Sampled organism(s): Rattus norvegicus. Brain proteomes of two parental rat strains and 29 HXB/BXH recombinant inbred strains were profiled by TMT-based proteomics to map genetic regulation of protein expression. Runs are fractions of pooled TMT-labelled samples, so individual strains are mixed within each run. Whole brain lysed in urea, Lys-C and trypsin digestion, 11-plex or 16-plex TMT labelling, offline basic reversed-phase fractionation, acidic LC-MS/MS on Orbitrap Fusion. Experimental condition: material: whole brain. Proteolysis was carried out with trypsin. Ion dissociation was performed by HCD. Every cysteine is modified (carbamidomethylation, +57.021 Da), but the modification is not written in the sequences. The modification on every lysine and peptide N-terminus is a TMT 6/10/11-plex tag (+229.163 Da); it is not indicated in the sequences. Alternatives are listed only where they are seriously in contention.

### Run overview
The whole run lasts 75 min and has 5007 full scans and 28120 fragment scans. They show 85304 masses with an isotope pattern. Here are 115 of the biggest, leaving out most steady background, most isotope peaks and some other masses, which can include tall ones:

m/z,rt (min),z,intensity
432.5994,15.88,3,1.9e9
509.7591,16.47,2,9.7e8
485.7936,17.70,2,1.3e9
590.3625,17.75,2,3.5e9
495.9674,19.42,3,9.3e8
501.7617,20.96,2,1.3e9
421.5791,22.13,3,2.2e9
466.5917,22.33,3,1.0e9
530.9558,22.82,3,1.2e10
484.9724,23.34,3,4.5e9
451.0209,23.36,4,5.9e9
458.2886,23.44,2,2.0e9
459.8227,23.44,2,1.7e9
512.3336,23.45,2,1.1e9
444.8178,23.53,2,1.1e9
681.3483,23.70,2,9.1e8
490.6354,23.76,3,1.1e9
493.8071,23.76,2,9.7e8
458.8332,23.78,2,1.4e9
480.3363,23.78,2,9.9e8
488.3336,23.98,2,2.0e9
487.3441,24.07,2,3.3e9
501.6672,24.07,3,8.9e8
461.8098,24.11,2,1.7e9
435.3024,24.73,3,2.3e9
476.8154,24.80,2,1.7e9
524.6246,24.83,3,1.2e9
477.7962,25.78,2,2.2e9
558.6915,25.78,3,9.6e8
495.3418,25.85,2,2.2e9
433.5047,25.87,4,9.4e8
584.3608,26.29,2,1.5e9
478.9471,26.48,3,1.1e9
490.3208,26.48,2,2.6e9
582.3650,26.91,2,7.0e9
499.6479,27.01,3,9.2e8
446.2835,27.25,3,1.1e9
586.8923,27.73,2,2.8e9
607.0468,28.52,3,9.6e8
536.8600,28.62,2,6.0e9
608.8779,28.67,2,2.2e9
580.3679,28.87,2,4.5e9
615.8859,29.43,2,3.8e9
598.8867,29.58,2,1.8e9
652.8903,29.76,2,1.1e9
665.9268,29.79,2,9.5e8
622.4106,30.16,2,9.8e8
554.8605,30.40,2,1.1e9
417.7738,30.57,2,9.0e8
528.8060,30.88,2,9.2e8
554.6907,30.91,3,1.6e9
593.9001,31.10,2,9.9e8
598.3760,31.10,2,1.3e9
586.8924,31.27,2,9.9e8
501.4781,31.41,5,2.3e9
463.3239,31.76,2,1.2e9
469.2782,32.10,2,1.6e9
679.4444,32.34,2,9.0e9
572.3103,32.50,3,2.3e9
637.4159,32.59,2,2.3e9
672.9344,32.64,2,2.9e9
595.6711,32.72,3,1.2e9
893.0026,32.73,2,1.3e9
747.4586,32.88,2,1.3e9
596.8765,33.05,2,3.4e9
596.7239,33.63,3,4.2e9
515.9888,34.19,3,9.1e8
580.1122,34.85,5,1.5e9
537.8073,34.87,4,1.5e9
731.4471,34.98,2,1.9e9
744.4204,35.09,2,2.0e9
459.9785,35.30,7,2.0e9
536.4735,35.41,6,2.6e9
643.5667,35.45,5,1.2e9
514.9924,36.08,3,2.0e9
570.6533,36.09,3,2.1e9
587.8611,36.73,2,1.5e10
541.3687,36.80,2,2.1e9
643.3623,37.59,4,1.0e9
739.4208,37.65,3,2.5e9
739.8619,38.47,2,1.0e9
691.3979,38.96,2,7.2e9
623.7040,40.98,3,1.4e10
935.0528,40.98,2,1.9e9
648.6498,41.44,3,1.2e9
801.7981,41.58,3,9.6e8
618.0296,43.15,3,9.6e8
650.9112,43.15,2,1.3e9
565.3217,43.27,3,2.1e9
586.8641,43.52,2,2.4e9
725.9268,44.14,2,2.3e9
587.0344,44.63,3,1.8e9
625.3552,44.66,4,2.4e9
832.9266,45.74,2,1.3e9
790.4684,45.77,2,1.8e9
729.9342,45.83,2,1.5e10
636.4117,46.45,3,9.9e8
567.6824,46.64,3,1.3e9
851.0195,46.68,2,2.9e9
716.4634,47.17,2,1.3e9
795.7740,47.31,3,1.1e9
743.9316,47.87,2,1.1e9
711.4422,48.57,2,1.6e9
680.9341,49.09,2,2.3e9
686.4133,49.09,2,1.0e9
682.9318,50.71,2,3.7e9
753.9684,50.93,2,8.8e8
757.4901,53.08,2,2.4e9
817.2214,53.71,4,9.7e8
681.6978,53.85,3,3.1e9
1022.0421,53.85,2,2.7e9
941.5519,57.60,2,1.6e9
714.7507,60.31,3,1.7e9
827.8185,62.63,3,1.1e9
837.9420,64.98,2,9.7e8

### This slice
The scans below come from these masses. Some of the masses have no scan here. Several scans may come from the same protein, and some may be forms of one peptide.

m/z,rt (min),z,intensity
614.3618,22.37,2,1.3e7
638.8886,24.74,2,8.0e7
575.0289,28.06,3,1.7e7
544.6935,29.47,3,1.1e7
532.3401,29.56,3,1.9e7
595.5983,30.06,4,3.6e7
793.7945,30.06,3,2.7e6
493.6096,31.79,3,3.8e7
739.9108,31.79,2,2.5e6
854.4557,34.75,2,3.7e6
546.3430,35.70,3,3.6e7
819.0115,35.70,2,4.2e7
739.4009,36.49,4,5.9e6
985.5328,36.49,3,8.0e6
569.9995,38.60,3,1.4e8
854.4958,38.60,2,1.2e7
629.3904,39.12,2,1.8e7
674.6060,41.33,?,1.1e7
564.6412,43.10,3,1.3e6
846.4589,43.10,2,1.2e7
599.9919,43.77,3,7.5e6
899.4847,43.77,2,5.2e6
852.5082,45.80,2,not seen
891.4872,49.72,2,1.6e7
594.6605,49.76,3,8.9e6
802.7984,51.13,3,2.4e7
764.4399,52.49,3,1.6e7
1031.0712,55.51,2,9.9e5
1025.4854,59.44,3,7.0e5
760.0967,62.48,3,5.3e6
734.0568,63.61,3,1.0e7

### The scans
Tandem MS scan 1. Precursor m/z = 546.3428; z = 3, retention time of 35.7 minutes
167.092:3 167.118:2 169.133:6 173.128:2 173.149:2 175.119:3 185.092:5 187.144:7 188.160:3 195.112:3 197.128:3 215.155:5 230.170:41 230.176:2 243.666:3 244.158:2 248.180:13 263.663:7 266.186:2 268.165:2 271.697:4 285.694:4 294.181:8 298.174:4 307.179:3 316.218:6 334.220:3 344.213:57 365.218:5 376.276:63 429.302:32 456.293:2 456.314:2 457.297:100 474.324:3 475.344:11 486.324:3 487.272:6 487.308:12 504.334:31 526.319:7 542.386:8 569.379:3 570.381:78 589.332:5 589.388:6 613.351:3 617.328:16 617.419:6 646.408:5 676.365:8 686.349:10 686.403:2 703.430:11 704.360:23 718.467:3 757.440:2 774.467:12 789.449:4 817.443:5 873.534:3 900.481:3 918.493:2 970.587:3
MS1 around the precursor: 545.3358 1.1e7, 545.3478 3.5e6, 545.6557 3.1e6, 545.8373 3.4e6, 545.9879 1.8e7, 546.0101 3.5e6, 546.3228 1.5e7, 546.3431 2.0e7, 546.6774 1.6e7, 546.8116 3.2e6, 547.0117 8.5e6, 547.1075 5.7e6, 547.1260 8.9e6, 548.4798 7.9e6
Proposed peptides: {"NLIPPVAGGNVK": "99%"}
Source protein: Plexin-A4 (Plxna4, D3ZES7)
Identified fragments: 376.276 [y_1] | 475.344 [y_2] | 589.388 [y_3] | 646.408 [y_4] | 703.430 [y_5] | 774.467 [y_6] | 873.534 [y_7] | 970.587 [y_8] | 344.213 [b_1] | 457.297 [b_2] | 570.381 [b_3] | 686.403 [y_5-17] | 757.440 [y_6-17] | 316.218 [a_1] | 429.302 [a_2] | 542.386 [a_3] | 167.118 [PP-28 internal] | 169.133 [PV-28 internal] | 195.112 [PP internal] | 197.128 [PV internal] | 268.165 [PVA internal] | 294.181 [PPV internal] | 365.218 [PPVA internal] | 230.170 [whole tag]

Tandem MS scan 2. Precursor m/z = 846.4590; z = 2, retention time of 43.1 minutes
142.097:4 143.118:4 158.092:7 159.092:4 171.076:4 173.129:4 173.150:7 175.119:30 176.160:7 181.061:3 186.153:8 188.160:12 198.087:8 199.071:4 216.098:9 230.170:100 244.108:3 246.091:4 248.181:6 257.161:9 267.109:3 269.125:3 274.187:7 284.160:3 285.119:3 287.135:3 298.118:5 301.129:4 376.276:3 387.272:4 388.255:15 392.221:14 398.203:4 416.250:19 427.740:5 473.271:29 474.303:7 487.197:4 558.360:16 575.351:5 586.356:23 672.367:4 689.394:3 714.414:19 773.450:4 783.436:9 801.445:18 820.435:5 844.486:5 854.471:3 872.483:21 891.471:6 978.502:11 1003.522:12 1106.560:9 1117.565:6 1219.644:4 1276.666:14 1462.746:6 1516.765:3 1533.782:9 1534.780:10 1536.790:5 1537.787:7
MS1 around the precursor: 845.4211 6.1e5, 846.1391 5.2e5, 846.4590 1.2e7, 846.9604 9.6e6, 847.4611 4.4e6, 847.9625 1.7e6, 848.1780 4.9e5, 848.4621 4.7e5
Proposed peptides: {"WGIQSAMNTSIVR": "99%"}
Source protein: DnaJ homolog subfamily C member 11 (Dnajc11, A6IUF7)
Identified fragments: 175.119 [y_1] | 274.187 [y_2] | 387.272 [y_3] | 474.303 [y_4] | 575.351 [y_5] | 689.394 [y_6] | 820.435 [y_7] | 891.471 [y_8] | 978.502 [y_9] | 1106.560 [y_10] | 1219.644 [y_11] | 1276.666 [y_12] | 416.250 [b_1] | 473.271 [b_2] | 586.356 [b_3] | 714.414 [b_4] | 801.445 [b_5] | 872.483 [b_6] | 1003.522 [b_7] | 1117.565 [b_8] | 158.092 [y_1-17] | 257.161 [y_2-17] | 672.367 [y_6-17] | 783.436 [b_5-18] | 854.471 [b_6-18] | 388.255 [a_1] | 558.360 [a_3] | 773.450 [a_5] | 844.486 [a_6] | 198.087 [QS-18 internal] | 216.098 [QS internal] | 246.091 [MN internal] | 269.125 [QSA-18 internal] | 287.135 [QSA internal] | 159.092 [imm W] | 230.170 [whole tag]

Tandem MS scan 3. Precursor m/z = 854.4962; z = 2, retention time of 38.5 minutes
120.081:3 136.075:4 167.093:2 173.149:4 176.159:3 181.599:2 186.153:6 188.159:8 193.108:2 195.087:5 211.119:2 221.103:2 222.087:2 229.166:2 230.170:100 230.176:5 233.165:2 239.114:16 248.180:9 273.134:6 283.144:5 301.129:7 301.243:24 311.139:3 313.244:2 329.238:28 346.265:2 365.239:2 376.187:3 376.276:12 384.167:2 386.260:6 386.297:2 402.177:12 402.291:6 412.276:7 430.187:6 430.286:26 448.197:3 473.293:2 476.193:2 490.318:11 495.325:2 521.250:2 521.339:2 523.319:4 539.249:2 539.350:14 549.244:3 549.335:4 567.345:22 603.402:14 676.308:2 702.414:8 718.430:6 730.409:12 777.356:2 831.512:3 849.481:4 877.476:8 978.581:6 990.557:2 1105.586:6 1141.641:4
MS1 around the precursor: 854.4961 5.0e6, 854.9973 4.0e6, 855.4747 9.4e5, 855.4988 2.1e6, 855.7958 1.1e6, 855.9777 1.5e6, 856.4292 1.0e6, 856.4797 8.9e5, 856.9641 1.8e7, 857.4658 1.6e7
Proposed peptides: {"VTHYFIDLNK": "99%"}
Source protein: Phytanoyl-CoA hydroxylase-interacting protein (Phyhip, Q568Z9)
Identified fragments: 376.276 [y_1] | 490.318 [y_2] | 603.402 [y_3] | 718.430 [y_4] | 831.512 [y_5] | 978.581 [y_6] | 1141.641 [y_7] | 329.238 [b_1] | 430.286 [b_2] | 567.345 [b_3] | 730.409 [b_4] | 877.476 [b_5] | 990.557 [b_6] | 1105.586 [b_7] | 473.293 [y_2-17] | 412.276 [b_2-18] | 549.335 [b_3-18] | 301.243 [a_1] | 402.291 [a_2] | 539.350 [a_3] | 702.414 [a_4] | 849.481 [a_5] | 211.119 [TH-28 internal] | 221.103 [TH-18 internal] | 239.114 [TH internal] | 273.134 [HY-28 internal] | 283.144 [YF-28 internal] | 301.129 [HY internal] | 311.139 [YF internal] | 376.187 [FID internal] | 384.167 [THY-18 internal] | 402.177 [THY internal] | 448.197 [HYF internal] | 539.249 [YFID internal] | 549.244 [THYF internal] | 120.081 [imm F] | 136.075 [imm Y] | 230.170 [whole tag]

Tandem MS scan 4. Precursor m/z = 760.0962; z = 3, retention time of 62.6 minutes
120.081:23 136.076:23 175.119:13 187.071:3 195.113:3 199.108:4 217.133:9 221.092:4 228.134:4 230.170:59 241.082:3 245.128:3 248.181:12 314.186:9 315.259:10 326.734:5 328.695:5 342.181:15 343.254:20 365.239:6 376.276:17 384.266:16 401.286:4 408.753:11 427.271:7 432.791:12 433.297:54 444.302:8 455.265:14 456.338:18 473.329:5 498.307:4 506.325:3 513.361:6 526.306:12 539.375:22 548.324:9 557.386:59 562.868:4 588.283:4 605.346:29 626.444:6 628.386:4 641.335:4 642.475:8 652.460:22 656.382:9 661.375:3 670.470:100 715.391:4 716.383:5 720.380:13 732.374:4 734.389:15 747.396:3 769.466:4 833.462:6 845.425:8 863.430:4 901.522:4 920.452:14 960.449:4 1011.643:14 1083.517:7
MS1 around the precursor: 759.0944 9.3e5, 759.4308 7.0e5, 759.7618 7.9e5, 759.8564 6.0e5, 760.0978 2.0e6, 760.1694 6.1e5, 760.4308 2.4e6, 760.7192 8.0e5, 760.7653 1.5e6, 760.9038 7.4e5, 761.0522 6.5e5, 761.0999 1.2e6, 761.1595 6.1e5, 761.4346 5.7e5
Proposed peptides: {"IITIPPFLAYGEEGDGK": "99%"}
Source protein: Peptidyl-prolyl cis-trans isomerase FKBP9 (Fkbp9, Q66H94)
Identified fragments: 376.276 [y_1] | 433.297 [y_2] | 548.324 [y_3] | 605.346 [y_4] | 734.389 [y_5] | 863.430 [y_6] | 920.452 [y_7] | 1083.517 [y_8] | 343.254 [b_1] | 456.338 [b_2] | 557.386 [b_3] | 670.470 [b_4] | 1011.643 [b_7] | 716.383 [y_5-18] | 845.425 [y_6-18] | 539.375 [b_3-18] | 652.460 [b_4-18] | 315.259 [a_1] | 642.475 [a_4] | 187.071 [GE internal] | 195.113 [PP internal] | 217.133 [PF-28 internal] | 221.092 [YG internal] | 245.128 [PF internal] | 342.181 [PPF internal] | 455.265 [IPPF internal] | 526.306 [PPFLA internal] | 120.081 [imm F] | 136.076 [imm Y] | 230.170 [whole tag]

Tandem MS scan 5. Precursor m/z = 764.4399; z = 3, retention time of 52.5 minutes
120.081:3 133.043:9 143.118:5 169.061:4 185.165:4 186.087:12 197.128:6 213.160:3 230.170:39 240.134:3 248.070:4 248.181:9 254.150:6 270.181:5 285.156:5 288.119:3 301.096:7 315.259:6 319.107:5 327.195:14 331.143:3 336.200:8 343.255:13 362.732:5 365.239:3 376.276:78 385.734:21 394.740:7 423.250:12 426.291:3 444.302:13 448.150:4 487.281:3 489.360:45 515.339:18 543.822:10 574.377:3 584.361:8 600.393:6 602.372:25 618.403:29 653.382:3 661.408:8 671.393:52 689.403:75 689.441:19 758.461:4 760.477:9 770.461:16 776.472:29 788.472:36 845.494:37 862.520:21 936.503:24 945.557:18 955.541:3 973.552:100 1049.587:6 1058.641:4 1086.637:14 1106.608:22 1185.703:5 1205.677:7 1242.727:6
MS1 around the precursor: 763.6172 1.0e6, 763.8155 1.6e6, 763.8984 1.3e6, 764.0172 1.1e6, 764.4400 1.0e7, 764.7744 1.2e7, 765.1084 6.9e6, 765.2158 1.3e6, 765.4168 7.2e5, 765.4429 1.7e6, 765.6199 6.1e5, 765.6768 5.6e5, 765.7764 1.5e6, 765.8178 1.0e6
Proposed peptides: {"LTASSVGQIVGLCSAEIK": "99%"}
Source protein: Coiled-coil domain-containing protein 93 (Ccdc93, Q5BJT7)
Identified fragments: 376.276 [y_1] | 489.360 [y_2] | 618.403 [y_3] | 689.441 [y_4] | 776.472 [y_5] | 936.503 [y_6] | 1049.587 [y_7] | 1106.608 [y_8] | 1205.677 [y_9] | 343.255 [b_1] | 444.302 [b_2] | 515.339 [b_3] | 602.372 [b_4] | 689.403 [b_5] | 788.472 [b_6] | 845.494 [b_7] | 973.552 [b_8] | 1086.637 [b_9] | 1185.703 [b_10] | 1242.727 [b_11] | 600.393 [y_3-18] | 758.461 [y_5-18] | 426.291 [b_2-18] | 584.361 [b_4-18] | 671.393 [b_5-18] | 770.461 [b_6-18] | 955.541 [b_8-18] | 315.259 [a_1] | 574.377 [a_4] | 661.408 [a_5] | 760.477 [a_6] | 945.557 [a_8] | 1058.641 [a_9] | 185.165 [IV-28 internal] | 186.087 [GQ internal] | 213.160 [IV internal] | 248.070 [CS internal] | 270.181 [IVG internal] | 285.156 [VGQ internal] | 288.119 [SAE internal] | 301.096 [CSA-18 internal] | 319.107 [CSA internal] | 331.143 [GLC internal] | 448.150 [CSAE internal] | 133.043 [imm C(cam)] | 230.170 [whole tag]

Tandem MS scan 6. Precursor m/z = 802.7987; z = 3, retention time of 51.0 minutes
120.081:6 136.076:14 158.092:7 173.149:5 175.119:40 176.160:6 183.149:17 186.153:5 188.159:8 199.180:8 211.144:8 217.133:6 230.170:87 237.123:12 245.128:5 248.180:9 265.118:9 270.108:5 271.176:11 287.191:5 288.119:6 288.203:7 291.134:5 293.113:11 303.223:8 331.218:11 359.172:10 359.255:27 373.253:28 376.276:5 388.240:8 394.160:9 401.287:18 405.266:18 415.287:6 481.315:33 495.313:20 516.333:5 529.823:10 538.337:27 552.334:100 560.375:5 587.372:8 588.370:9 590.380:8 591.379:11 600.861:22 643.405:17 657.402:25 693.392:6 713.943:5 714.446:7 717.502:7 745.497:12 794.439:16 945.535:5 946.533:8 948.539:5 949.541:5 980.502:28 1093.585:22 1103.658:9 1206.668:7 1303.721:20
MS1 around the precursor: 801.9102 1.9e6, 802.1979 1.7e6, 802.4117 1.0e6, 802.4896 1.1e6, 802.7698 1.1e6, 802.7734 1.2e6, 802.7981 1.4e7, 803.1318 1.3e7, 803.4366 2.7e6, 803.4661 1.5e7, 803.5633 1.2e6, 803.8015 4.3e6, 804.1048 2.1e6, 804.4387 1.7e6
Proposed peptides: {"TGKPFNPLLGETYELIR": "99%"}
Source protein: Oxysterol-binding protein (Osbpl2, A6KMB6)
Identified fragments: 175.119 [y_1] | 288.203 [y_2] | 401.287 [y_3] | 693.392 [y_5] | 794.439 [y_6] | 980.502 [y_8] | 1093.585 [y_9] | 1206.668 [y_10] | 1303.721 [y_11] | 331.218 [b_1] | 388.240 [b_2] | 745.497 [b_3] | 373.253 [b_3^2] | 495.313 [b_5^2] | 1103.658 [b_6] | 552.334 [b_6^2] | 600.861 [b_7^2] | 657.402 [b_8^2] | 713.943 [b_9^2] | 158.092 [y_1-17] | 271.176 [y_2-17] | 303.223 [a_1] | 717.502 [a_3] | 183.149 [PL-28 internal] | 211.144 [PL internal] | 217.133 [PF-28 internal] | 237.123 [TY-28 internal] | 245.128 [PF internal] | 265.118 [TY internal] | 270.108 [GET-18 internal] | 288.119 [GET internal] | 293.113 [YE internal] | 359.172 [PFN internal] | 394.160 [ETY internal] | 415.287 [GK internal] | 120.081 [imm F] | 136.076 [imm Y] | 230.170 [whole tag] | 714.446 [b_9^2 isotope]

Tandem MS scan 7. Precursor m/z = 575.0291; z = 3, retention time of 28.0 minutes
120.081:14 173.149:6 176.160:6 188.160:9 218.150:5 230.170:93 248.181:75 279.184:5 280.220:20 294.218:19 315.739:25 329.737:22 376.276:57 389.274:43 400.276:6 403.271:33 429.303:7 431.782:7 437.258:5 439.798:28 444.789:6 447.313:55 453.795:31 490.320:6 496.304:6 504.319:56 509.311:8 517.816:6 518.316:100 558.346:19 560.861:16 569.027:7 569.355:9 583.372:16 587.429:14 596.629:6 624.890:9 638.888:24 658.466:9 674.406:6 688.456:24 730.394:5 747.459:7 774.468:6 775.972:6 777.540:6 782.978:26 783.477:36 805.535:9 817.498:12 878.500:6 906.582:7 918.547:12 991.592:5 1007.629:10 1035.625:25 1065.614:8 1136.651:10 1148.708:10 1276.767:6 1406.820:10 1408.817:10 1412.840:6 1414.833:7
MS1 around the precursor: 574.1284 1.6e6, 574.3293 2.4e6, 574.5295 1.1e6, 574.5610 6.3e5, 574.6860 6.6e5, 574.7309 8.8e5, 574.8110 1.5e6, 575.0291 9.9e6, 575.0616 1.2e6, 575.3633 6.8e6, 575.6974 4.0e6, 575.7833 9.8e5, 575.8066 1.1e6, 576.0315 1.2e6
Proposed peptides: {"KAFTELQAK": "99%"}
Source protein: Prefoldin subunit 1 (Pfdn1, A0A8I6A4I0)
Identified fragments: 376.276 [y_1] | 447.313 [y_2] | 688.456 [y_4] | 817.498 [y_5] | 918.547 [y_6] | 1065.614 [y_7] | 1136.651 [y_8] | 587.429 [b_1] | 294.218 [b_1^2] | 658.466 [b_2] | 329.737 [b_2^2] | 805.535 [b_3] | 403.271 [b_3^2] | 906.582 [b_4] | 453.795 [b_4^2] | 1035.625 [b_5] | 518.316 [b_5^2] | 1148.708 [b_6] | 1276.767 [b_7] | 638.888 [b_7^2] | 674.406 [b_8^2] | 429.303 [y_2-18] | 558.346 [y_3-17] | 444.789 [b_4-18^2] | 509.311 [b_5-18^2] | 777.540 [a_3] | 1007.629 [a_5] | 569.027 [precursor-18^3] | 569.355 [precursor-17^3] | 120.081 [imm F] | 230.170 [whole tag]

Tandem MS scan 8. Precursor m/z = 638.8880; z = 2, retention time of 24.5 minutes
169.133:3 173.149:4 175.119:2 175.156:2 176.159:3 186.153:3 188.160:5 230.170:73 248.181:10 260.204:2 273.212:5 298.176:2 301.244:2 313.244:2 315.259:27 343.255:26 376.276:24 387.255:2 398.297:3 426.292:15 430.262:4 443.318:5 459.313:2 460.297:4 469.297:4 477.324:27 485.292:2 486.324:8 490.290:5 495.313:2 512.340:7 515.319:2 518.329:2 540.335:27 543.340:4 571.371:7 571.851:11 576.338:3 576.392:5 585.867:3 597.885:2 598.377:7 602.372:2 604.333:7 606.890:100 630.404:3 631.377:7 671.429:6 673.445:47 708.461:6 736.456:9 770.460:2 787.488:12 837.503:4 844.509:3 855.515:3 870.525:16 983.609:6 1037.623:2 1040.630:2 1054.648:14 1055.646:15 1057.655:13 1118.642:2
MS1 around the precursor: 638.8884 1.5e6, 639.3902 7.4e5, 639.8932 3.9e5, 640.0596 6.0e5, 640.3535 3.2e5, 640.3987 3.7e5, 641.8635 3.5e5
Proposed peptides: {"LM[+15.9949]NPVTK": "99%"}
Source protein: Vesicular glutamate transporter 1 (Slc17a7, Q62634)
Identified fragments: 376.276 [y_1] | 477.324 [y_2] | 576.392 [y_3] | 673.445 [y_4] | 787.488 [y_5] | 343.255 [b_1] | 490.290 [b_2] | 604.333 [b_3] | 459.313 [y_2-18] | 460.297 [y_2-17] | 770.460 [y_5-17] | 870.525 [y_6-64] | 426.292 [b_2-64] | 540.335 [b_3-64] | 736.456 [b_5-64] | 837.503 [b_6-64] | 315.259 [a_1] | 576.338 [a_3] | 606.890 [precursor-64^2] | 298.176 [PVT internal] | 230.170 [whole tag]

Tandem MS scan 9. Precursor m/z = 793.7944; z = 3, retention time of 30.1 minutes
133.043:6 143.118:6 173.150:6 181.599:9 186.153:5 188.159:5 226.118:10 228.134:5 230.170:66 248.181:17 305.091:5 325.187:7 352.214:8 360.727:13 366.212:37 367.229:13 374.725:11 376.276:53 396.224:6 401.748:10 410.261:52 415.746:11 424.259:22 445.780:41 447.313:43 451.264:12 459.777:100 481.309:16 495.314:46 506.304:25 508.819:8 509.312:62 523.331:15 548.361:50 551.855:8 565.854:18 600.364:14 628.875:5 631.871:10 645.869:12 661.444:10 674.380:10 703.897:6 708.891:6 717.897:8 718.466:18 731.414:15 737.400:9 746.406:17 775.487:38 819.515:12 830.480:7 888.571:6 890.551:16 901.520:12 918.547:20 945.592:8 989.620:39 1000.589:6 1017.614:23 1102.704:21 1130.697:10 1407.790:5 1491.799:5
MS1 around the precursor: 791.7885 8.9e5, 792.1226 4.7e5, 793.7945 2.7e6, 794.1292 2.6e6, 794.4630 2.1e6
Proposed peptides: {"HRPQVAVICGSGLGGLTAK": "99%"}
Source protein: Purine nucleoside phosphorylase (Pnp, P85973)
Identified fragments: 376.276 [y_1] | 447.313 [y_2] | 548.361 [y_3] | 661.444 [y_4] | 718.466 [y_5] | 775.487 [y_6] | 888.571 [y_7] | 945.592 [y_8] | 731.414 [y_13^2] | 367.229 [b_1] | 523.331 [b_2] | 374.725 [b_4^2] | 424.259 [b_5^2] | 918.547 [b_6] | 459.777 [b_6^2] | 1017.614 [b_7] | 509.312 [b_7^2] | 1130.697 [b_8] | 565.854 [b_8^2] | 645.869 [b_9^2] | 674.380 [b_10^2] | 717.897 [b_11^2] | 1491.799 [b_12] | 746.406 [b_12^2] | 506.304 [b_2-17] | 366.212 [b_4-17^2] | 830.480 [b_5-17] | 415.746 [b_5-17^2] | 901.520 [b_6-17] | 451.264 [b_6-17^2] | 1000.589 [b_7-17] | 708.891 [b_11-18^2] | 737.400 [b_12-18^2] | 890.551 [a_6] | 989.620 [a_7] | 1102.704 [a_8] | 226.118 [PQ internal] | 228.134 [QV internal] | 305.091 [CGS internal] | 325.187 [PQV internal] | 396.224 [PQVA internal] | 133.043 [imm C(cam)] | 230.170 [whole tag]

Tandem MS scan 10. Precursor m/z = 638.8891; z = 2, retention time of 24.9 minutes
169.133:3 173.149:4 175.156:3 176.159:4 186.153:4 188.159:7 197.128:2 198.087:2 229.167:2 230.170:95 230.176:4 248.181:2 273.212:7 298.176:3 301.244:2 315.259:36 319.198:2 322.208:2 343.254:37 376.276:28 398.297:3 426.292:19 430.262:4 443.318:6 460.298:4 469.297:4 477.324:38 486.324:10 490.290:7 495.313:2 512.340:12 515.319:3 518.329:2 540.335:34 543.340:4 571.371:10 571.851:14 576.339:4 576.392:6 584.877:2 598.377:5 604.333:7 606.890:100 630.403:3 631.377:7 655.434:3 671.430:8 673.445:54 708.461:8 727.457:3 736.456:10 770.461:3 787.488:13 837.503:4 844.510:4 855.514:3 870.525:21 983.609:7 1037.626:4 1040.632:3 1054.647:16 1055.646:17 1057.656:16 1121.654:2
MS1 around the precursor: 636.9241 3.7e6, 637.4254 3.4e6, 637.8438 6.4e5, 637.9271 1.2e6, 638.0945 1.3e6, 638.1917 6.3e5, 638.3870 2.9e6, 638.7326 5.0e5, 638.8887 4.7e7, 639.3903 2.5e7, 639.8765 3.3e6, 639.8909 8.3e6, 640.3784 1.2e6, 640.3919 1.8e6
The same precursor as scan 8 and at about the same time. Recurring here: that scan's b_1, b_2, b_3, y_1, y_2, y_3, y_4 and y_5.
Proposed peptides: {"LM[+15.9949]NPVTK": "99%"}
Source protein: Vesicular glutamate transporter 1 (Slc17a7, Q62634)
Identified fragments: 376.276 [y_1] | 477.324 [y_2] | 576.392 [y_3] | 673.445 [y_4] | 787.488 [y_5] | 343.254 [b_1] | 490.290 [b_2] | 604.333 [b_3] | 460.298 [y_2-17] | 655.434 [y_4-18] | 770.461 [y_5-17] | 870.525 [y_6-64] | 426.292 [b_2-64] | 540.335 [b_3-64] | 736.456 [b_5-64] | 837.503 [b_6-64] | 315.259 [a_1] | 576.339 [a_3] | 606.890 [precursor-64^2] | 298.176 [PVT internal] | 230.170 [whole tag]

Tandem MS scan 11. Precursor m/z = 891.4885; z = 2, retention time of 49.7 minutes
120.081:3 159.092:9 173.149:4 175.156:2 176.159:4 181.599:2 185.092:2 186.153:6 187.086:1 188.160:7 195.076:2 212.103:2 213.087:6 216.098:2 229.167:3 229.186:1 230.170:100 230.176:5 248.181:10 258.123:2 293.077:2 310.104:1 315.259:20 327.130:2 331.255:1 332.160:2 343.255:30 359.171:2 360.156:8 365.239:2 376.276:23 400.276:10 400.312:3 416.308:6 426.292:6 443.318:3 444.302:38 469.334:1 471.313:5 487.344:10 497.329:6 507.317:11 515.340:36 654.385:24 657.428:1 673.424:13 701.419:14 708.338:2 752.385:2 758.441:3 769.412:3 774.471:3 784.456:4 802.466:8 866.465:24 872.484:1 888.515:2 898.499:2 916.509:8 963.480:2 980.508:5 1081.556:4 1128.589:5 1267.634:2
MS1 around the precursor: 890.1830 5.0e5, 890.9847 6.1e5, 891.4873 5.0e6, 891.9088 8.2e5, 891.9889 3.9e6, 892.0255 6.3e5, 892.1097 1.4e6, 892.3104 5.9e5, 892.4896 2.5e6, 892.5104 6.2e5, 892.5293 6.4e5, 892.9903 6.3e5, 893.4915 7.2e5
Proposed peptides: {"LTAWTNPDFMK": "99%"}
Source protein: Serpin family B member 9 (Serpinb9, A0A8I6A0T8)
Identified fragments: 376.276 [y_1] | 507.317 [y_2] | 654.385 [y_3] | 769.412 [y_4] | 866.465 [y_5] | 980.508 [y_6] | 1081.556 [y_7] | 1267.634 [y_8] | 343.255 [b_1] | 444.302 [b_2] | 515.340 [b_3] | 701.419 [b_4] | 802.466 [b_5] | 916.509 [b_6] | 1128.589 [b_8] | 752.385 [y_4-17] | 963.480 [y_6-17] | 426.292 [b_2-18] | 497.329 [b_3-18] | 784.456 [b_5-18] | 898.499 [b_6-18] | 315.259 [a_1] | 416.308 [a_2] | 487.344 [a_3] | 673.424 [a_4] | 774.471 [a_5] | 888.515 [a_6] | 185.092 [PD-28 internal] | 212.103 [NP internal] | 213.087 [PD internal] | 216.098 [TN internal] | 258.123 [AW internal] | 327.130 [NPD internal] | 359.171 [TAW internal] | 360.156 [PDF internal] | 120.081 [imm F] | 159.092 [imm W] | 230.170 [whole tag]

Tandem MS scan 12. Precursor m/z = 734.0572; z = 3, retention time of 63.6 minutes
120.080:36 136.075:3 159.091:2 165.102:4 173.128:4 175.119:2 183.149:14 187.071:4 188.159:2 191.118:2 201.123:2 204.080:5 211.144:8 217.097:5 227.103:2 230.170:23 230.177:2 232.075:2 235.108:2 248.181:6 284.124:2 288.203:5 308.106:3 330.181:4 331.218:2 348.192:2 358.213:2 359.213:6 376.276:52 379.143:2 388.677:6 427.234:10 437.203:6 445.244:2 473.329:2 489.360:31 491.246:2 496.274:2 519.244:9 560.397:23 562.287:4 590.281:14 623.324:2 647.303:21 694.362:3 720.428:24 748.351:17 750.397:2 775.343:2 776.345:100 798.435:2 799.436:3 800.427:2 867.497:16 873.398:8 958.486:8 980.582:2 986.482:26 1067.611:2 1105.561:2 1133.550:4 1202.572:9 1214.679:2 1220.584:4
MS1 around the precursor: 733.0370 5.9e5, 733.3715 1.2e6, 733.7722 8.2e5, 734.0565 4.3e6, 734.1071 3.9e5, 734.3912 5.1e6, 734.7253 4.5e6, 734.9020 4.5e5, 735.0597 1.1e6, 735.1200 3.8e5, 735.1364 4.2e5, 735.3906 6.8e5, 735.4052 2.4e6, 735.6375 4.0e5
Proposed peptides: {"ECAGEPLFSLFCAIK": "99%"}
Source protein: Plexin-A4 (Plxna4, D3ZES7)
Identified fragments: 376.276 [y_1] | 489.360 [y_2] | 560.397 [y_3] | 720.428 [y_4] | 867.497 [y_5] | 980.582 [y_6] | 1067.611 [y_7] | 1214.679 [y_8] | 359.213 [b_1] | 519.244 [b_2] | 590.281 [b_3] | 647.303 [b_4] | 776.345 [b_5] | 873.398 [b_6] | 986.482 [b_7] | 1133.550 [b_8] | 1220.584 [b_9] | 1202.572 [b_9-18] | 331.218 [a_1] | 491.246 [a_2] | 562.287 [a_3] | 748.351 [a_5] | 958.486 [a_7] | 1105.561 [a_8] | 173.128 [SL-28 internal] | 183.149 [PL-28 internal] | 187.071 [GE internal] | 201.123 [SL internal] | 204.080 [CA-28 internal] | 211.144 [PL internal] | 217.097 [FS-18 internal] | 227.103 [EP internal] | 232.075 [CA internal] | 235.108 [FS internal] | 284.124 [GEP internal] | 308.106 [FC internal] | 330.181 [LFS-18 internal] | 348.192 [LFS internal] | 358.213 [PLF internal] | 379.143 [FCA internal] | 445.244 [PLFS internal] | 120.080 [imm F] | 230.170 [whole tag]

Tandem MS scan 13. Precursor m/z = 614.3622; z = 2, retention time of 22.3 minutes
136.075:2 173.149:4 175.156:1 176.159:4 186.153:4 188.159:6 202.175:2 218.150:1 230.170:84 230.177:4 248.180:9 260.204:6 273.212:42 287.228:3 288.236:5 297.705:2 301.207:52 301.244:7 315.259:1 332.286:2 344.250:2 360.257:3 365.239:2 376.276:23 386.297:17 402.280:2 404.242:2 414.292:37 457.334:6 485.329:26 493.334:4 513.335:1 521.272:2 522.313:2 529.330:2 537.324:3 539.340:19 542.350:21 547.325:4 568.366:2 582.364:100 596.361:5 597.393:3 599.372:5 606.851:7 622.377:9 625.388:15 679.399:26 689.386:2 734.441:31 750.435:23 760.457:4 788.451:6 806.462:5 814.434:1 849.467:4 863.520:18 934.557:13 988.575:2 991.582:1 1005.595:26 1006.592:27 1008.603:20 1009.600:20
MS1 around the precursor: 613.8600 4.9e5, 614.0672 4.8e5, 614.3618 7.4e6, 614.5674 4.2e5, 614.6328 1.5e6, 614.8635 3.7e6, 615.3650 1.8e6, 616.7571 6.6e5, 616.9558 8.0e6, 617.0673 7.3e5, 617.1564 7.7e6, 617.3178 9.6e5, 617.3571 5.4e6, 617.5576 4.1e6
Proposed peptides: {"ALAM[+15.9949]GYK": "40%", "ALAGM[+15.9949]YK": "40%"}
The fragments do not clearly separate these candidates.
Identified fragments (best match): 376.276 [y_1] | 539.340 [y_2] | 596.361 [y_3] | 814.434 [y_5] | 301.207 [b_1] | 414.292 [b_2] | 485.329 [b_3] | 689.386 [b_5] | 522.313 [y_2-17] | 679.399 [y_4-64] | 750.435 [y_5-64] | 863.520 [y_6-64] | 568.366 [b_4-64] | 625.388 [b_5-64] | 788.451 [b_6-64] | 273.212 [a_1] | 386.297 [a_2] | 457.334 [a_3] | 582.364 [precursor-64^2] | 136.075 [imm Y] | 230.170 [whole tag]

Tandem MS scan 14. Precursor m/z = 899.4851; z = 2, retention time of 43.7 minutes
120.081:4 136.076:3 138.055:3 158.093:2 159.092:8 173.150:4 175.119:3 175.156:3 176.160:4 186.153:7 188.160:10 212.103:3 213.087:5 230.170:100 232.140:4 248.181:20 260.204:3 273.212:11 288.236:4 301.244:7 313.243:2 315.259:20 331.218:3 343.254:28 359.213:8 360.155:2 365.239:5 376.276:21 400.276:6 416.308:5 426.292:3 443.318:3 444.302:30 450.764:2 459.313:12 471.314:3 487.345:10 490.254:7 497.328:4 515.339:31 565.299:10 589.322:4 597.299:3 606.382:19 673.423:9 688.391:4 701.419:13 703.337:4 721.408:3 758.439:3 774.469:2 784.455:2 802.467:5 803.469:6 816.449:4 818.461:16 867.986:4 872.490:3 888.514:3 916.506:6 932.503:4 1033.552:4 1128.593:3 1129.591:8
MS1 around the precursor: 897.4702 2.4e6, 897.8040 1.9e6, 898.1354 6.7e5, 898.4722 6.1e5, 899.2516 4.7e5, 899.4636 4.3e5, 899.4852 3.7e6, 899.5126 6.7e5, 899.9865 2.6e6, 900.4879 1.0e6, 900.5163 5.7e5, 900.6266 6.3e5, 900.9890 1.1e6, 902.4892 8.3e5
Against scan 11, this peptide measures about 15.99 Da heavier. Recurring here: that scan's b_1, b_2, b_3, b_4, b_5, b_6, b_8 and y_1.
Proposed peptides: {"LTAWTNPDFM[+15.9949]K": "99%"}
Source protein: Serpin family B member 9 (Serpinb9, A0A8I6A0T8)
Identified fragments: 376.276 [y_1] | 343.254 [b_1] | 444.302 [b_2] | 515.339 [b_3] | 701.419 [b_4] | 802.467 [b_5] | 916.506 [b_6] | 1128.593 [b_8] | 459.313 [y_2-64] | 606.382 [y_3-64] | 721.408 [y_4-64] | 818.461 [y_5-64] | 932.503 [y_6-64] | 1033.552 [y_7-64] | 426.292 [b_2-18] | 497.328 [b_3-18] | 784.455 [b_5-18] | 315.259 [a_1] | 416.308 [a_2] | 487.345 [a_3] | 673.423 [a_4] | 774.469 [a_5] | 888.514 [a_6] | 360.155 [PDF internal] | 120.081 [imm F] | 159.092 [imm W] | 230.170 [whole tag]

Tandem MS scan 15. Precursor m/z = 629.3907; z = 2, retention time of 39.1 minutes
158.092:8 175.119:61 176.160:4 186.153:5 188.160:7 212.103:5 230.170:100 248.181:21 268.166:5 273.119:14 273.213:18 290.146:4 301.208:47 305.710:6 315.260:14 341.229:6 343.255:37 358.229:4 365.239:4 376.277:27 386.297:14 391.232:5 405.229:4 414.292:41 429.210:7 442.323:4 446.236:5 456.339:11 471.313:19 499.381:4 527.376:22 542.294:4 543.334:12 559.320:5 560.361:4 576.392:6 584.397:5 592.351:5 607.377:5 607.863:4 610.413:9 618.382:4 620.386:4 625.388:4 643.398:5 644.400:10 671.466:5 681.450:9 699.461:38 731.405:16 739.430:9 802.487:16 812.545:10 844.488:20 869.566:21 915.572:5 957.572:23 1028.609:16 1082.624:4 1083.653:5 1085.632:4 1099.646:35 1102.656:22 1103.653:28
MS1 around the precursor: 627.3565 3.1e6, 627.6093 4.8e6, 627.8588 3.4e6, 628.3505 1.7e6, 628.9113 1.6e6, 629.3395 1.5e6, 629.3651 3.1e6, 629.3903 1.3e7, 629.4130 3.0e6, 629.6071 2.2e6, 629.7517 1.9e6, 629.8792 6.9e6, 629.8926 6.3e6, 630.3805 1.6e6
Proposed peptides: {"AIITALGVDR": "99%"}
Source protein: Stalled ribosome sensor GCN1 (Gcn1, F1LRI5)
Identified fragments: 175.119 [y_1] | 290.146 [y_2] | 446.236 [y_4] | 559.320 [y_5] | 731.405 [y_7] | 844.488 [y_8] | 957.572 [y_9] | 301.208 [b_1] | 414.292 [b_2] | 527.376 [b_3] | 699.461 [b_5] | 812.545 [b_6] | 869.566 [b_7] | 1083.653 [b_9] | 158.092 [y_1-17] | 273.119 [y_2-17] | 429.210 [y_4-17] | 542.294 [y_5-17] | 610.413 [b_4-18] | 681.450 [b_5-18] | 273.213 [a_1] | 386.297 [a_2] | 499.381 [a_3] | 671.466 [a_5] | 620.386 [precursor-18^2] | 230.170 [whole tag]

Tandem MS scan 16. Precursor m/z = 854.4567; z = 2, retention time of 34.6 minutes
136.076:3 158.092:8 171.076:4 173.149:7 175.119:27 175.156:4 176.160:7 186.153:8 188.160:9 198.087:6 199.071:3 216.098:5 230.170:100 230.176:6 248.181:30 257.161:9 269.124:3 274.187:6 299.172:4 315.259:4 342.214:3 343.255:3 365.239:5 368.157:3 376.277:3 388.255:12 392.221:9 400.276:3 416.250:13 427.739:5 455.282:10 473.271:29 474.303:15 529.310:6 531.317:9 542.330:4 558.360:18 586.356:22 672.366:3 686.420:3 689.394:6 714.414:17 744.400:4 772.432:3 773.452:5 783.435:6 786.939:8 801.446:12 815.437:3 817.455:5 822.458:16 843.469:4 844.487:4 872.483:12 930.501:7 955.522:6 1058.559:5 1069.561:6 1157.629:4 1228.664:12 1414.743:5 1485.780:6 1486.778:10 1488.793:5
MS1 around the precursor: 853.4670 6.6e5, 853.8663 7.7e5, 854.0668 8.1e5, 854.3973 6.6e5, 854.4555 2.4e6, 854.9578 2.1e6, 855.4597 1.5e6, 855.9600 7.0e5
Against scan 2, the neutral mass is about 16.00 Da heavier. Shared peaks include scan 2's b_3, b_4, b_5, b_6, y_1, y_2, y_4 and y_6.
Proposed peptides: {"WGIQSAM[+15.9949]NTSIVR": "99%"}
Source protein: DnaJ homolog subfamily C member 11 (Dnajc11, A6IUF7)
Identified fragments: 175.119 [y_1] | 274.187 [y_2] | 474.303 [y_4] | 689.394 [y_6] | 416.250 [b_1] | 473.271 [b_2] | 586.356 [b_3] | 714.414 [b_4] | 801.446 [b_5] | 872.483 [b_6] | 158.092 [y_1-17] | 257.161 [y_2-17] | 672.366 [y_6-17] | 772.432 [y_7-64] | 843.469 [y_8-64] | 930.501 [y_9-64] | 1058.559 [y_10-64] | 1228.664 [y_12-64] | 783.435 [b_5-18] | 955.522 [b_7-64] | 1069.561 [b_8-64] | 388.255 [a_1] | 558.360 [a_3] | 686.420 [a_4] | 773.452 [a_5] | 844.487 [a_6] | 822.458 [precursor-64^2] | 299.172 [GIQ internal] | 230.170 [whole tag]

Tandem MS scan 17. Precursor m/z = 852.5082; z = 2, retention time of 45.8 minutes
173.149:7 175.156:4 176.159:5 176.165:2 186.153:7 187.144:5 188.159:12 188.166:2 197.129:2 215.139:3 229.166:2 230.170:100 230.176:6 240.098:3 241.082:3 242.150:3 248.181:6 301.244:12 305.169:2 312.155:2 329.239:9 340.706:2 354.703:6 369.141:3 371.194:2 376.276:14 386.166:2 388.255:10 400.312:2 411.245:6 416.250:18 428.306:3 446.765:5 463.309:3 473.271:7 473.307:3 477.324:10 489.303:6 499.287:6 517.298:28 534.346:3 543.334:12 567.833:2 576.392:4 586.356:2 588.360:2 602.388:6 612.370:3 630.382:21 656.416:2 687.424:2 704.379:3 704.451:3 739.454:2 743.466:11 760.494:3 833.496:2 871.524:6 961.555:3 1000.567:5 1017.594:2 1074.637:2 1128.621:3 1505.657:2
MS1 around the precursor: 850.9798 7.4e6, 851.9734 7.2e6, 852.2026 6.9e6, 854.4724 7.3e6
Proposed peptides: {"WTLLQEQVTK": "99%"}
Source protein: Sortilin-related VPS10 domain containing receptor 2 (Sorcs2, D3ZW09)
Identified fragments: 376.276 [y_1] | 477.324 [y_2] | 576.392 [y_3] | 704.451 [y_4] | 833.496 [y_5] | 961.555 [y_6] | 1074.637 [y_7] | 416.250 [b_1] | 517.298 [b_2] | 630.382 [b_3] | 743.466 [b_4] | 871.524 [b_5] | 1000.567 [b_6] | 1128.621 [b_7] | 687.424 [y_4-17] | 499.287 [b_2-18] | 612.370 [b_3-18] | 388.255 [a_1] | 489.303 [a_2] | 602.388 [a_3] | 371.194 [LQE internal] | 386.166 [QEQ internal] | 230.170 [whole tag]

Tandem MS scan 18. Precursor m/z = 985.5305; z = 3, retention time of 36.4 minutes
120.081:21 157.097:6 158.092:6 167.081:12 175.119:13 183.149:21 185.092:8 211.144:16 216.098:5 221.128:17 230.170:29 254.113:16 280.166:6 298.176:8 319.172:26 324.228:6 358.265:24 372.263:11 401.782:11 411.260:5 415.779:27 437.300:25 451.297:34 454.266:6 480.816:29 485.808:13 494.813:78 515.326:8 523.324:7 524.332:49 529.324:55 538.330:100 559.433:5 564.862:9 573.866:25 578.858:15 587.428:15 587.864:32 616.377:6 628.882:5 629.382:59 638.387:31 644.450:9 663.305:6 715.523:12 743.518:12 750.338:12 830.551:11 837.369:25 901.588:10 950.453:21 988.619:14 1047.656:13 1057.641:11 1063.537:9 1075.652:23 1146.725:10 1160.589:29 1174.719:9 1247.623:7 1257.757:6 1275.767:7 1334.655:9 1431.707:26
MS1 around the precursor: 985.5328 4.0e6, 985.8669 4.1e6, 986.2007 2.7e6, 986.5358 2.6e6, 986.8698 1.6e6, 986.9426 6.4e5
Proposed peptides: {"KGVSASSVTFTPSSPLLSSSQEGSR": "99%"}
Source protein: ARF GTPase-activating protein GIT1 (Git1, Q9Z272)
Identified fragments: 175.119 [y_1] | 319.172 [y_3] | 663.305 [y_6] | 750.338 [y_7] | 837.369 [y_8] | 950.453 [y_9] | 1063.537 [y_10] | 1160.589 [y_11] | 1247.623 [y_12] | 1334.655 [y_13] | 1431.707 [y_14] | 587.428 [b_1] | 644.450 [b_2] | 743.518 [b_3] | 372.263 [b_3^2] | 830.551 [b_4] | 415.779 [b_4^2] | 901.588 [b_5] | 451.297 [b_5^2] | 988.619 [b_6] | 494.813 [b_6^2] | 1075.652 [b_7] | 538.330 [b_7^2] | 1174.719 [b_8] | 587.864 [b_8^2] | 1275.767 [b_9] | 638.387 [b_9^2] | 158.092 [y_1-17] | 216.098 [y_4-17^2] | 485.808 [b_6-18^2] | 1057.641 [b_7-18] | 529.324 [b_7-18^2] | 578.858 [b_8-18^2] | 1257.757 [b_9-18] | 629.382 [b_9-18^2] | 559.433 [a_1] | 715.523 [a_3] | 1047.656 [a_7] | 1146.725 [a_8] | 157.097 [GV internal] | 167.081 [PS-18 internal] | 183.149 [PL-28 internal] | 185.092 [PS internal] | 211.144 [PL internal] | 280.166 [SPL-18 internal] | 298.176 [SPL internal] | 324.228 [PLL internal] | 411.260 [SPLL internal] | 120.081 [imm F] | 230.170 [whole tag]

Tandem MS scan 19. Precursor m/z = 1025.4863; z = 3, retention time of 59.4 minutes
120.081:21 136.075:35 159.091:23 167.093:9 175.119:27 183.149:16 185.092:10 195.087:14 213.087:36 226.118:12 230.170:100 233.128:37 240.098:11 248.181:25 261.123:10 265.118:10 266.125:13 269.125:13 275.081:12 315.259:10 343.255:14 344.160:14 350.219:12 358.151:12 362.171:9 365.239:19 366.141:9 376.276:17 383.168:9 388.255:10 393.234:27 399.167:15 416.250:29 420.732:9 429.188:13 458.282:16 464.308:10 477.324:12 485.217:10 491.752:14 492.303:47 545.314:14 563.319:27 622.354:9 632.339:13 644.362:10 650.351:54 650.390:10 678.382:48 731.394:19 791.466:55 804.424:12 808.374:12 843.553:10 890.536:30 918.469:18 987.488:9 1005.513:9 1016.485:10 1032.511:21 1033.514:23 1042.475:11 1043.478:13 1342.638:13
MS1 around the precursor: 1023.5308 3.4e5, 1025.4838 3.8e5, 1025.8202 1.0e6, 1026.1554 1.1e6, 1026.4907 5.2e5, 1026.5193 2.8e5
Proposed peptides: {"WFSPGNNPYTGAPDWLYAGHYFER": "90%"}
Source protein: Oxysterol-binding protein (Osbpl2, A6KMB6)
Identified fragments: 175.119 [y_1] | 226.118 [y_3^2] | 808.374 [y_6] | 1042.475 [y_8] | 416.250 [b_1] | 563.319 [b_2] | 650.351 [b_3] | 804.424 [b_5] | 918.469 [b_6] | 1032.511 [b_7] | 632.339 [b_3-18] | 388.255 [a_1] | 622.354 [a_3] | 266.125 [AGH internal] | 269.125 [PGN internal] | 344.160 [PYT-18 internal] | 358.151 [GHY internal] | 362.171 [PYT internal] | 383.168 [PGNN internal] | 399.167 [PDW internal] | 429.188 [YAGH internal] | 120.081 [imm F] | 136.075 [imm Y] | 159.091 [imm W] | 230.170 [whole tag] | 1033.514 [b_7 isotope] | 1043.478 [y_8 isotope]

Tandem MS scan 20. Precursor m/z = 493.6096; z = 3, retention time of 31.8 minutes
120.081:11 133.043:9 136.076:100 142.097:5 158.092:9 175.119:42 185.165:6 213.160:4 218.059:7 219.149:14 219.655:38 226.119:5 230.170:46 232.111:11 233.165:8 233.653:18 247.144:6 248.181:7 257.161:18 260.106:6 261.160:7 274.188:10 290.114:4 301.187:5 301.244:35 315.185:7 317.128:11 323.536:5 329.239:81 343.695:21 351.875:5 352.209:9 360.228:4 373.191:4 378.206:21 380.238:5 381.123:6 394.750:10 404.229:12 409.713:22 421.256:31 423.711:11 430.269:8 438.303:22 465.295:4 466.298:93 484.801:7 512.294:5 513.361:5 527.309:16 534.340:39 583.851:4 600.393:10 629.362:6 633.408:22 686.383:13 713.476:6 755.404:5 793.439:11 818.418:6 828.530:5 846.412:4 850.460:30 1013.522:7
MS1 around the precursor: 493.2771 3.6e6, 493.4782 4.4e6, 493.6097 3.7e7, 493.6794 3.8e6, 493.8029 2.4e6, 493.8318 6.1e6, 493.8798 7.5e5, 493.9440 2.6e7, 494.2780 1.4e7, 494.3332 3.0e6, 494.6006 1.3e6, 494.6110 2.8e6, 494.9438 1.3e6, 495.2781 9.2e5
Proposed peptides: {"VHYGCVIFVR": "99%"}
Source protein: Vesicular glutamate transporter 1 (Slc17a7, Q62634) (or a close relative)
Identified fragments: 175.119 [y_1] | 274.188 [y_2] | 421.256 [y_3] | 534.340 [y_4] | 633.408 [y_5] | 793.439 [y_6] | 850.460 [y_7] | 1013.522 [y_8] | 329.239 [b_1] | 466.298 [b_2] | 233.653 [b_2^2] | 629.362 [b_3] | 315.185 [b_3^2] | 686.383 [b_4] | 343.695 [b_4^2] | 846.412 [b_5] | 423.711 [b_5^2] | 158.092 [y_1-17] | 257.161 [y_2-17] | 404.229 [y_3-17] | 301.244 [a_1] | 438.303 [a_2] | 818.418 [a_5] | 185.165 [VI-28 internal] | 213.160 [VI internal] | 218.059 [GC internal] | 219.149 [FV-28 internal] | 232.111 [CV-28 internal] | 233.165 [IF-28 internal] | 247.144 [FV internal] | 260.106 [CV internal] | 261.160 [IF internal] | 317.128 [GCV internal] | 360.228 [VIF internal] | 373.191 [CVI internal] | 381.123 [YGC internal] | 120.081 [imm F] | 133.043 [imm C(cam)] | 136.076 [imm Y] | 230.170 [whole tag]

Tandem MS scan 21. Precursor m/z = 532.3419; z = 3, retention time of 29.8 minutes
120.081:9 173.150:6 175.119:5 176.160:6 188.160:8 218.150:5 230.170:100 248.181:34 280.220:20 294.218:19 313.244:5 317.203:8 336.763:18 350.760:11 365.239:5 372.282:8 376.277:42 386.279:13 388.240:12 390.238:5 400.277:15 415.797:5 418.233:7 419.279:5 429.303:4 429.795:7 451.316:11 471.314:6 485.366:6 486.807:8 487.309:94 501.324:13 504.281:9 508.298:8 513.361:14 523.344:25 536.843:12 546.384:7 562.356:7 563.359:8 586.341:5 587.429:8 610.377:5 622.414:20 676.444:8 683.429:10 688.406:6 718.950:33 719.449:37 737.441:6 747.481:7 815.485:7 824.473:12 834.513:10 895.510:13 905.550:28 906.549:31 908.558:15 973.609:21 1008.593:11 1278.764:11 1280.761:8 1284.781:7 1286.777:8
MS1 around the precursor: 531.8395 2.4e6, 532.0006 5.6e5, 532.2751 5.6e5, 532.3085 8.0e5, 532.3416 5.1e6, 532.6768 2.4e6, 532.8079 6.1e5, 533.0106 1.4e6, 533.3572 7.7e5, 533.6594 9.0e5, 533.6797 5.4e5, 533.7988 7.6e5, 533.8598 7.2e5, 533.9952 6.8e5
Proposed peptides: {"KIASDVFK": "99%"}
Source protein: Arachidonate--CoA ligase (Slc27a4, A6JTS4)
Identified fragments: 376.277 [y_1] | 523.344 [y_2] | 622.414 [y_3] | 737.441 [y_4] | 824.473 [y_5] | 895.510 [y_6] | 1008.593 [y_7] | 587.429 [b_1] | 294.218 [b_1^2] | 350.760 [b_2^2] | 386.279 [b_3^2] | 429.795 [b_4^2] | 973.609 [b_5] | 487.309 [b_5^2] | 536.843 [b_6^2] | 610.377 [b_7^2] | 120.081 [imm F] | 230.170 [whole tag]

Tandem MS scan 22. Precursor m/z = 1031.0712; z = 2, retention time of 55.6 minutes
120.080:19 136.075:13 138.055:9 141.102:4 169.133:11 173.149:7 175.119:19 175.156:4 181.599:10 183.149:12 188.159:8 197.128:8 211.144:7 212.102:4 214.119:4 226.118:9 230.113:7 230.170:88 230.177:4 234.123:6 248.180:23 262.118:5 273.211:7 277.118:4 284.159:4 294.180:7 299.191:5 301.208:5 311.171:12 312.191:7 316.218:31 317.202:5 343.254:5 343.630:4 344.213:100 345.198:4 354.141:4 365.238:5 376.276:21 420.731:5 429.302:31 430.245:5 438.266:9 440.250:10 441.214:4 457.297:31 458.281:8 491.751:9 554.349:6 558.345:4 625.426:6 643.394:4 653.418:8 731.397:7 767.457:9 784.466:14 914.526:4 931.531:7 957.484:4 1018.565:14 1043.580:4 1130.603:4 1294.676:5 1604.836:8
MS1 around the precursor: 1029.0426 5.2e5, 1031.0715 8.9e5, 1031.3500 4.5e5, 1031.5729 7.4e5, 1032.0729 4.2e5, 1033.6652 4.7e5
Proposed peptides: {"NLPVNFESFPLTQVAR": "99%"}
Source protein: Double-stranded RNA-binding protein Staufen homolog 1 (Stau1, Q9ET50)
Identified fragments: 175.119 [y_1] | 784.466 [y_7] | 931.531 [y_8] | 1018.565 [y_9] | 1294.676 [y_11] | 1604.836 [y_14] | 344.213 [b_1] | 457.297 [b_2] | 554.349 [b_3] | 653.418 [b_4] | 767.457 [b_5] | 914.526 [b_6] | 1043.580 [b_7] | 1130.603 [b_8] | 316.218 [a_1] | 429.302 [a_2] | 625.426 [a_4] | 169.133 [PV-28 internal] | 183.149 [LP-28 internal] | 197.128 [PV internal] | 211.144 [LP internal] | 212.102 [TQ-18 internal] | 214.119 [VN internal] | 230.113 [TQ internal] | 234.123 [NF-28 internal] | 262.118 [NF internal] | 277.118 [FE internal] | 294.180 [PLT-18 internal] | 311.171 [PVN internal] | 312.191 [PLT internal] | 440.250 [PLTQ internal] | 120.080 [imm F] | 230.170 [whole tag]

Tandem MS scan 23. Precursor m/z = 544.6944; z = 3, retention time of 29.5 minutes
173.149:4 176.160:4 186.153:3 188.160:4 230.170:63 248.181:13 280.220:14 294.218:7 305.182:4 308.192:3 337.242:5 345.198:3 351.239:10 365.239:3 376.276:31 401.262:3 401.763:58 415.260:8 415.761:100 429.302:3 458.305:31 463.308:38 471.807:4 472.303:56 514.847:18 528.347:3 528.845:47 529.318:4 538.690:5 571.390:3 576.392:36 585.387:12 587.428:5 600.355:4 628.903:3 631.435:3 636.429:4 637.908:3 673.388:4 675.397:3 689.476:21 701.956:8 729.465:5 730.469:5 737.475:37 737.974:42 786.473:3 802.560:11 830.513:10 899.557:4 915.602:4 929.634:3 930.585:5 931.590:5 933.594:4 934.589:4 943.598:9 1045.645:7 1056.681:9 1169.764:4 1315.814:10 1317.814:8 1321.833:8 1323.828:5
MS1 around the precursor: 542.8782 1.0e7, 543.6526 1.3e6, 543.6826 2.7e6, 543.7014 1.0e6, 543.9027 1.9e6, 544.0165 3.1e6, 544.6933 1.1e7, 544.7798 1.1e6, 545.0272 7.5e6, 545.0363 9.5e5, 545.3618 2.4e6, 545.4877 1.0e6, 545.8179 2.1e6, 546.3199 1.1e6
Proposed peptides: {"KNELLLSK": "99%"}
Source protein: Coiled-coil domain-containing protein 93 (Ccdc93, Q5BJT7)
Identified fragments: 376.276 [y_1] | 463.308 [y_2] | 576.392 [y_3] | 689.476 [y_4] | 802.560 [y_5] | 1045.645 [y_7] | 587.428 [b_1] | 294.218 [b_1^2] | 351.239 [b_2^2] | 830.513 [b_3] | 415.761 [b_3^2] | 943.598 [b_4] | 472.303 [b_4^2] | 1056.681 [b_5] | 528.845 [b_5^2] | 1169.764 [b_6] | 585.387 [b_6^2] | 628.903 [b_7^2] | 915.602 [a_4] | 538.690 [precursor-18^3] | 230.170 [whole tag]

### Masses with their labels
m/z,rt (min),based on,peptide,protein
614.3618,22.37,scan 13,ALAM[+15.9949]GYK (only a guess),-
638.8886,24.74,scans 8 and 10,LM[+15.9949]NPVTK,Slc17a7
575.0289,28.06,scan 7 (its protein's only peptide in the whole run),KAFTELQAK,Pfdn1 (rests on one peptide)
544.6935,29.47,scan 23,KNELLLSK,Ccdc93
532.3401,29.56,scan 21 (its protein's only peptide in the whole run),KIASDVFK,Slc27a4 (rests on one peptide)
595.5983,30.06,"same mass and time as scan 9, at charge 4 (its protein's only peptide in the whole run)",HRPQVAVICGSGLGGLTAK,Pnp (rests on one peptide)
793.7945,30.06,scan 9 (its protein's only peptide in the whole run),HRPQVAVICGSGLGGLTAK,Pnp (rests on one peptide)
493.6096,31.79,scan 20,VHYGCVIFVR,Slc17a7 (or a close relative)
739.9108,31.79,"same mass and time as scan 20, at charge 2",VHYGCVIFVR,Slc17a7 (or a close relative)
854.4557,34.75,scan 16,WGIQSAM[+15.9949]NTSIVR,Dnajc11
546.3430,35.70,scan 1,NLIPPVAGGNVK,Plxna4
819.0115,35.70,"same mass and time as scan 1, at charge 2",NLIPPVAGGNVK,Plxna4
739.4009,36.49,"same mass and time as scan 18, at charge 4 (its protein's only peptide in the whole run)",KGVSASSVTFTPSSPLLSSSQEGSR,Git1 (rests on one peptide)
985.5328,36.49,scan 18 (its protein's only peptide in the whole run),KGVSASSVTFTPSSPLLSSSQEGSR,Git1 (rests on one peptide)
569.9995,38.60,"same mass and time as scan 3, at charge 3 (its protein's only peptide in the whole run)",VTHYFIDLNK,Phyhip (rests on one peptide)
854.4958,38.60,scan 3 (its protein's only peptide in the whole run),VTHYFIDLNK,Phyhip (rests on one peptide)
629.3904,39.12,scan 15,AIITALGVDR,Gcn1
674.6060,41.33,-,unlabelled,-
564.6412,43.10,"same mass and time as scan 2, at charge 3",WGIQSAMNTSIVR,Dnajc11
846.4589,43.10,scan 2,WGIQSAMNTSIVR,Dnajc11
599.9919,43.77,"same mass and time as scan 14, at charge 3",LTAWTNPDFM[+15.9949]K,Serpinb9
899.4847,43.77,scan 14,LTAWTNPDFM[+15.9949]K,Serpinb9
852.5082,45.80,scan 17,WTLLQEQVTK,Sorcs2
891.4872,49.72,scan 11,LTAWTNPDFMK,Serpinb9
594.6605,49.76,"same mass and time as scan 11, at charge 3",LTAWTNPDFMK,Serpinb9
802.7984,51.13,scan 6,TGKPFNPLLGETYELIR,Osbpl2
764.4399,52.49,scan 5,LTASSVGQIVGLCSAEIK,Ccdc93
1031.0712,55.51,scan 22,NLPVNFESFPLTQVAR,Stau1
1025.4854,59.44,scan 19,WFSPGNNPYTGAPDWLYAGHYFER,Osbpl2
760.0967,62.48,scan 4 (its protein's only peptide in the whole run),IITIPPFLAYGEEGDGK,Fkbp9 (rests on one peptide)
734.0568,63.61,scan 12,ECAGEPLFSLFCAIK,Plxna4

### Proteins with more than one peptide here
- Scans 1 and 12: 2 peptides of Plexin-A4 (Plxna4, D3ZES7). These scans cover residues 1166-1177 and 1451-1465 of its 1893 residues.
- Scans 5 and 23: 2 peptides of Coiled-coil domain-containing protein 93 (Ccdc93, Q5BJT7). These scans cover residues 270-287 and 616-623 of its 629 residues.
- Scans 6 and 19: 2 peptides of Oxysterol-binding protein (Osbpl2, A6KMB6). These scans cover residues 147-163 and 451-474 of its 483 residues.
- Scans 8, 10 and 20: 2 peptides of Vesicular glutamate transporter 1 (Slc17a7, Q62634). These scans cover residues 167-176 and 284-290 of its 560 residues. 1 of the peptides could also come from a close relative.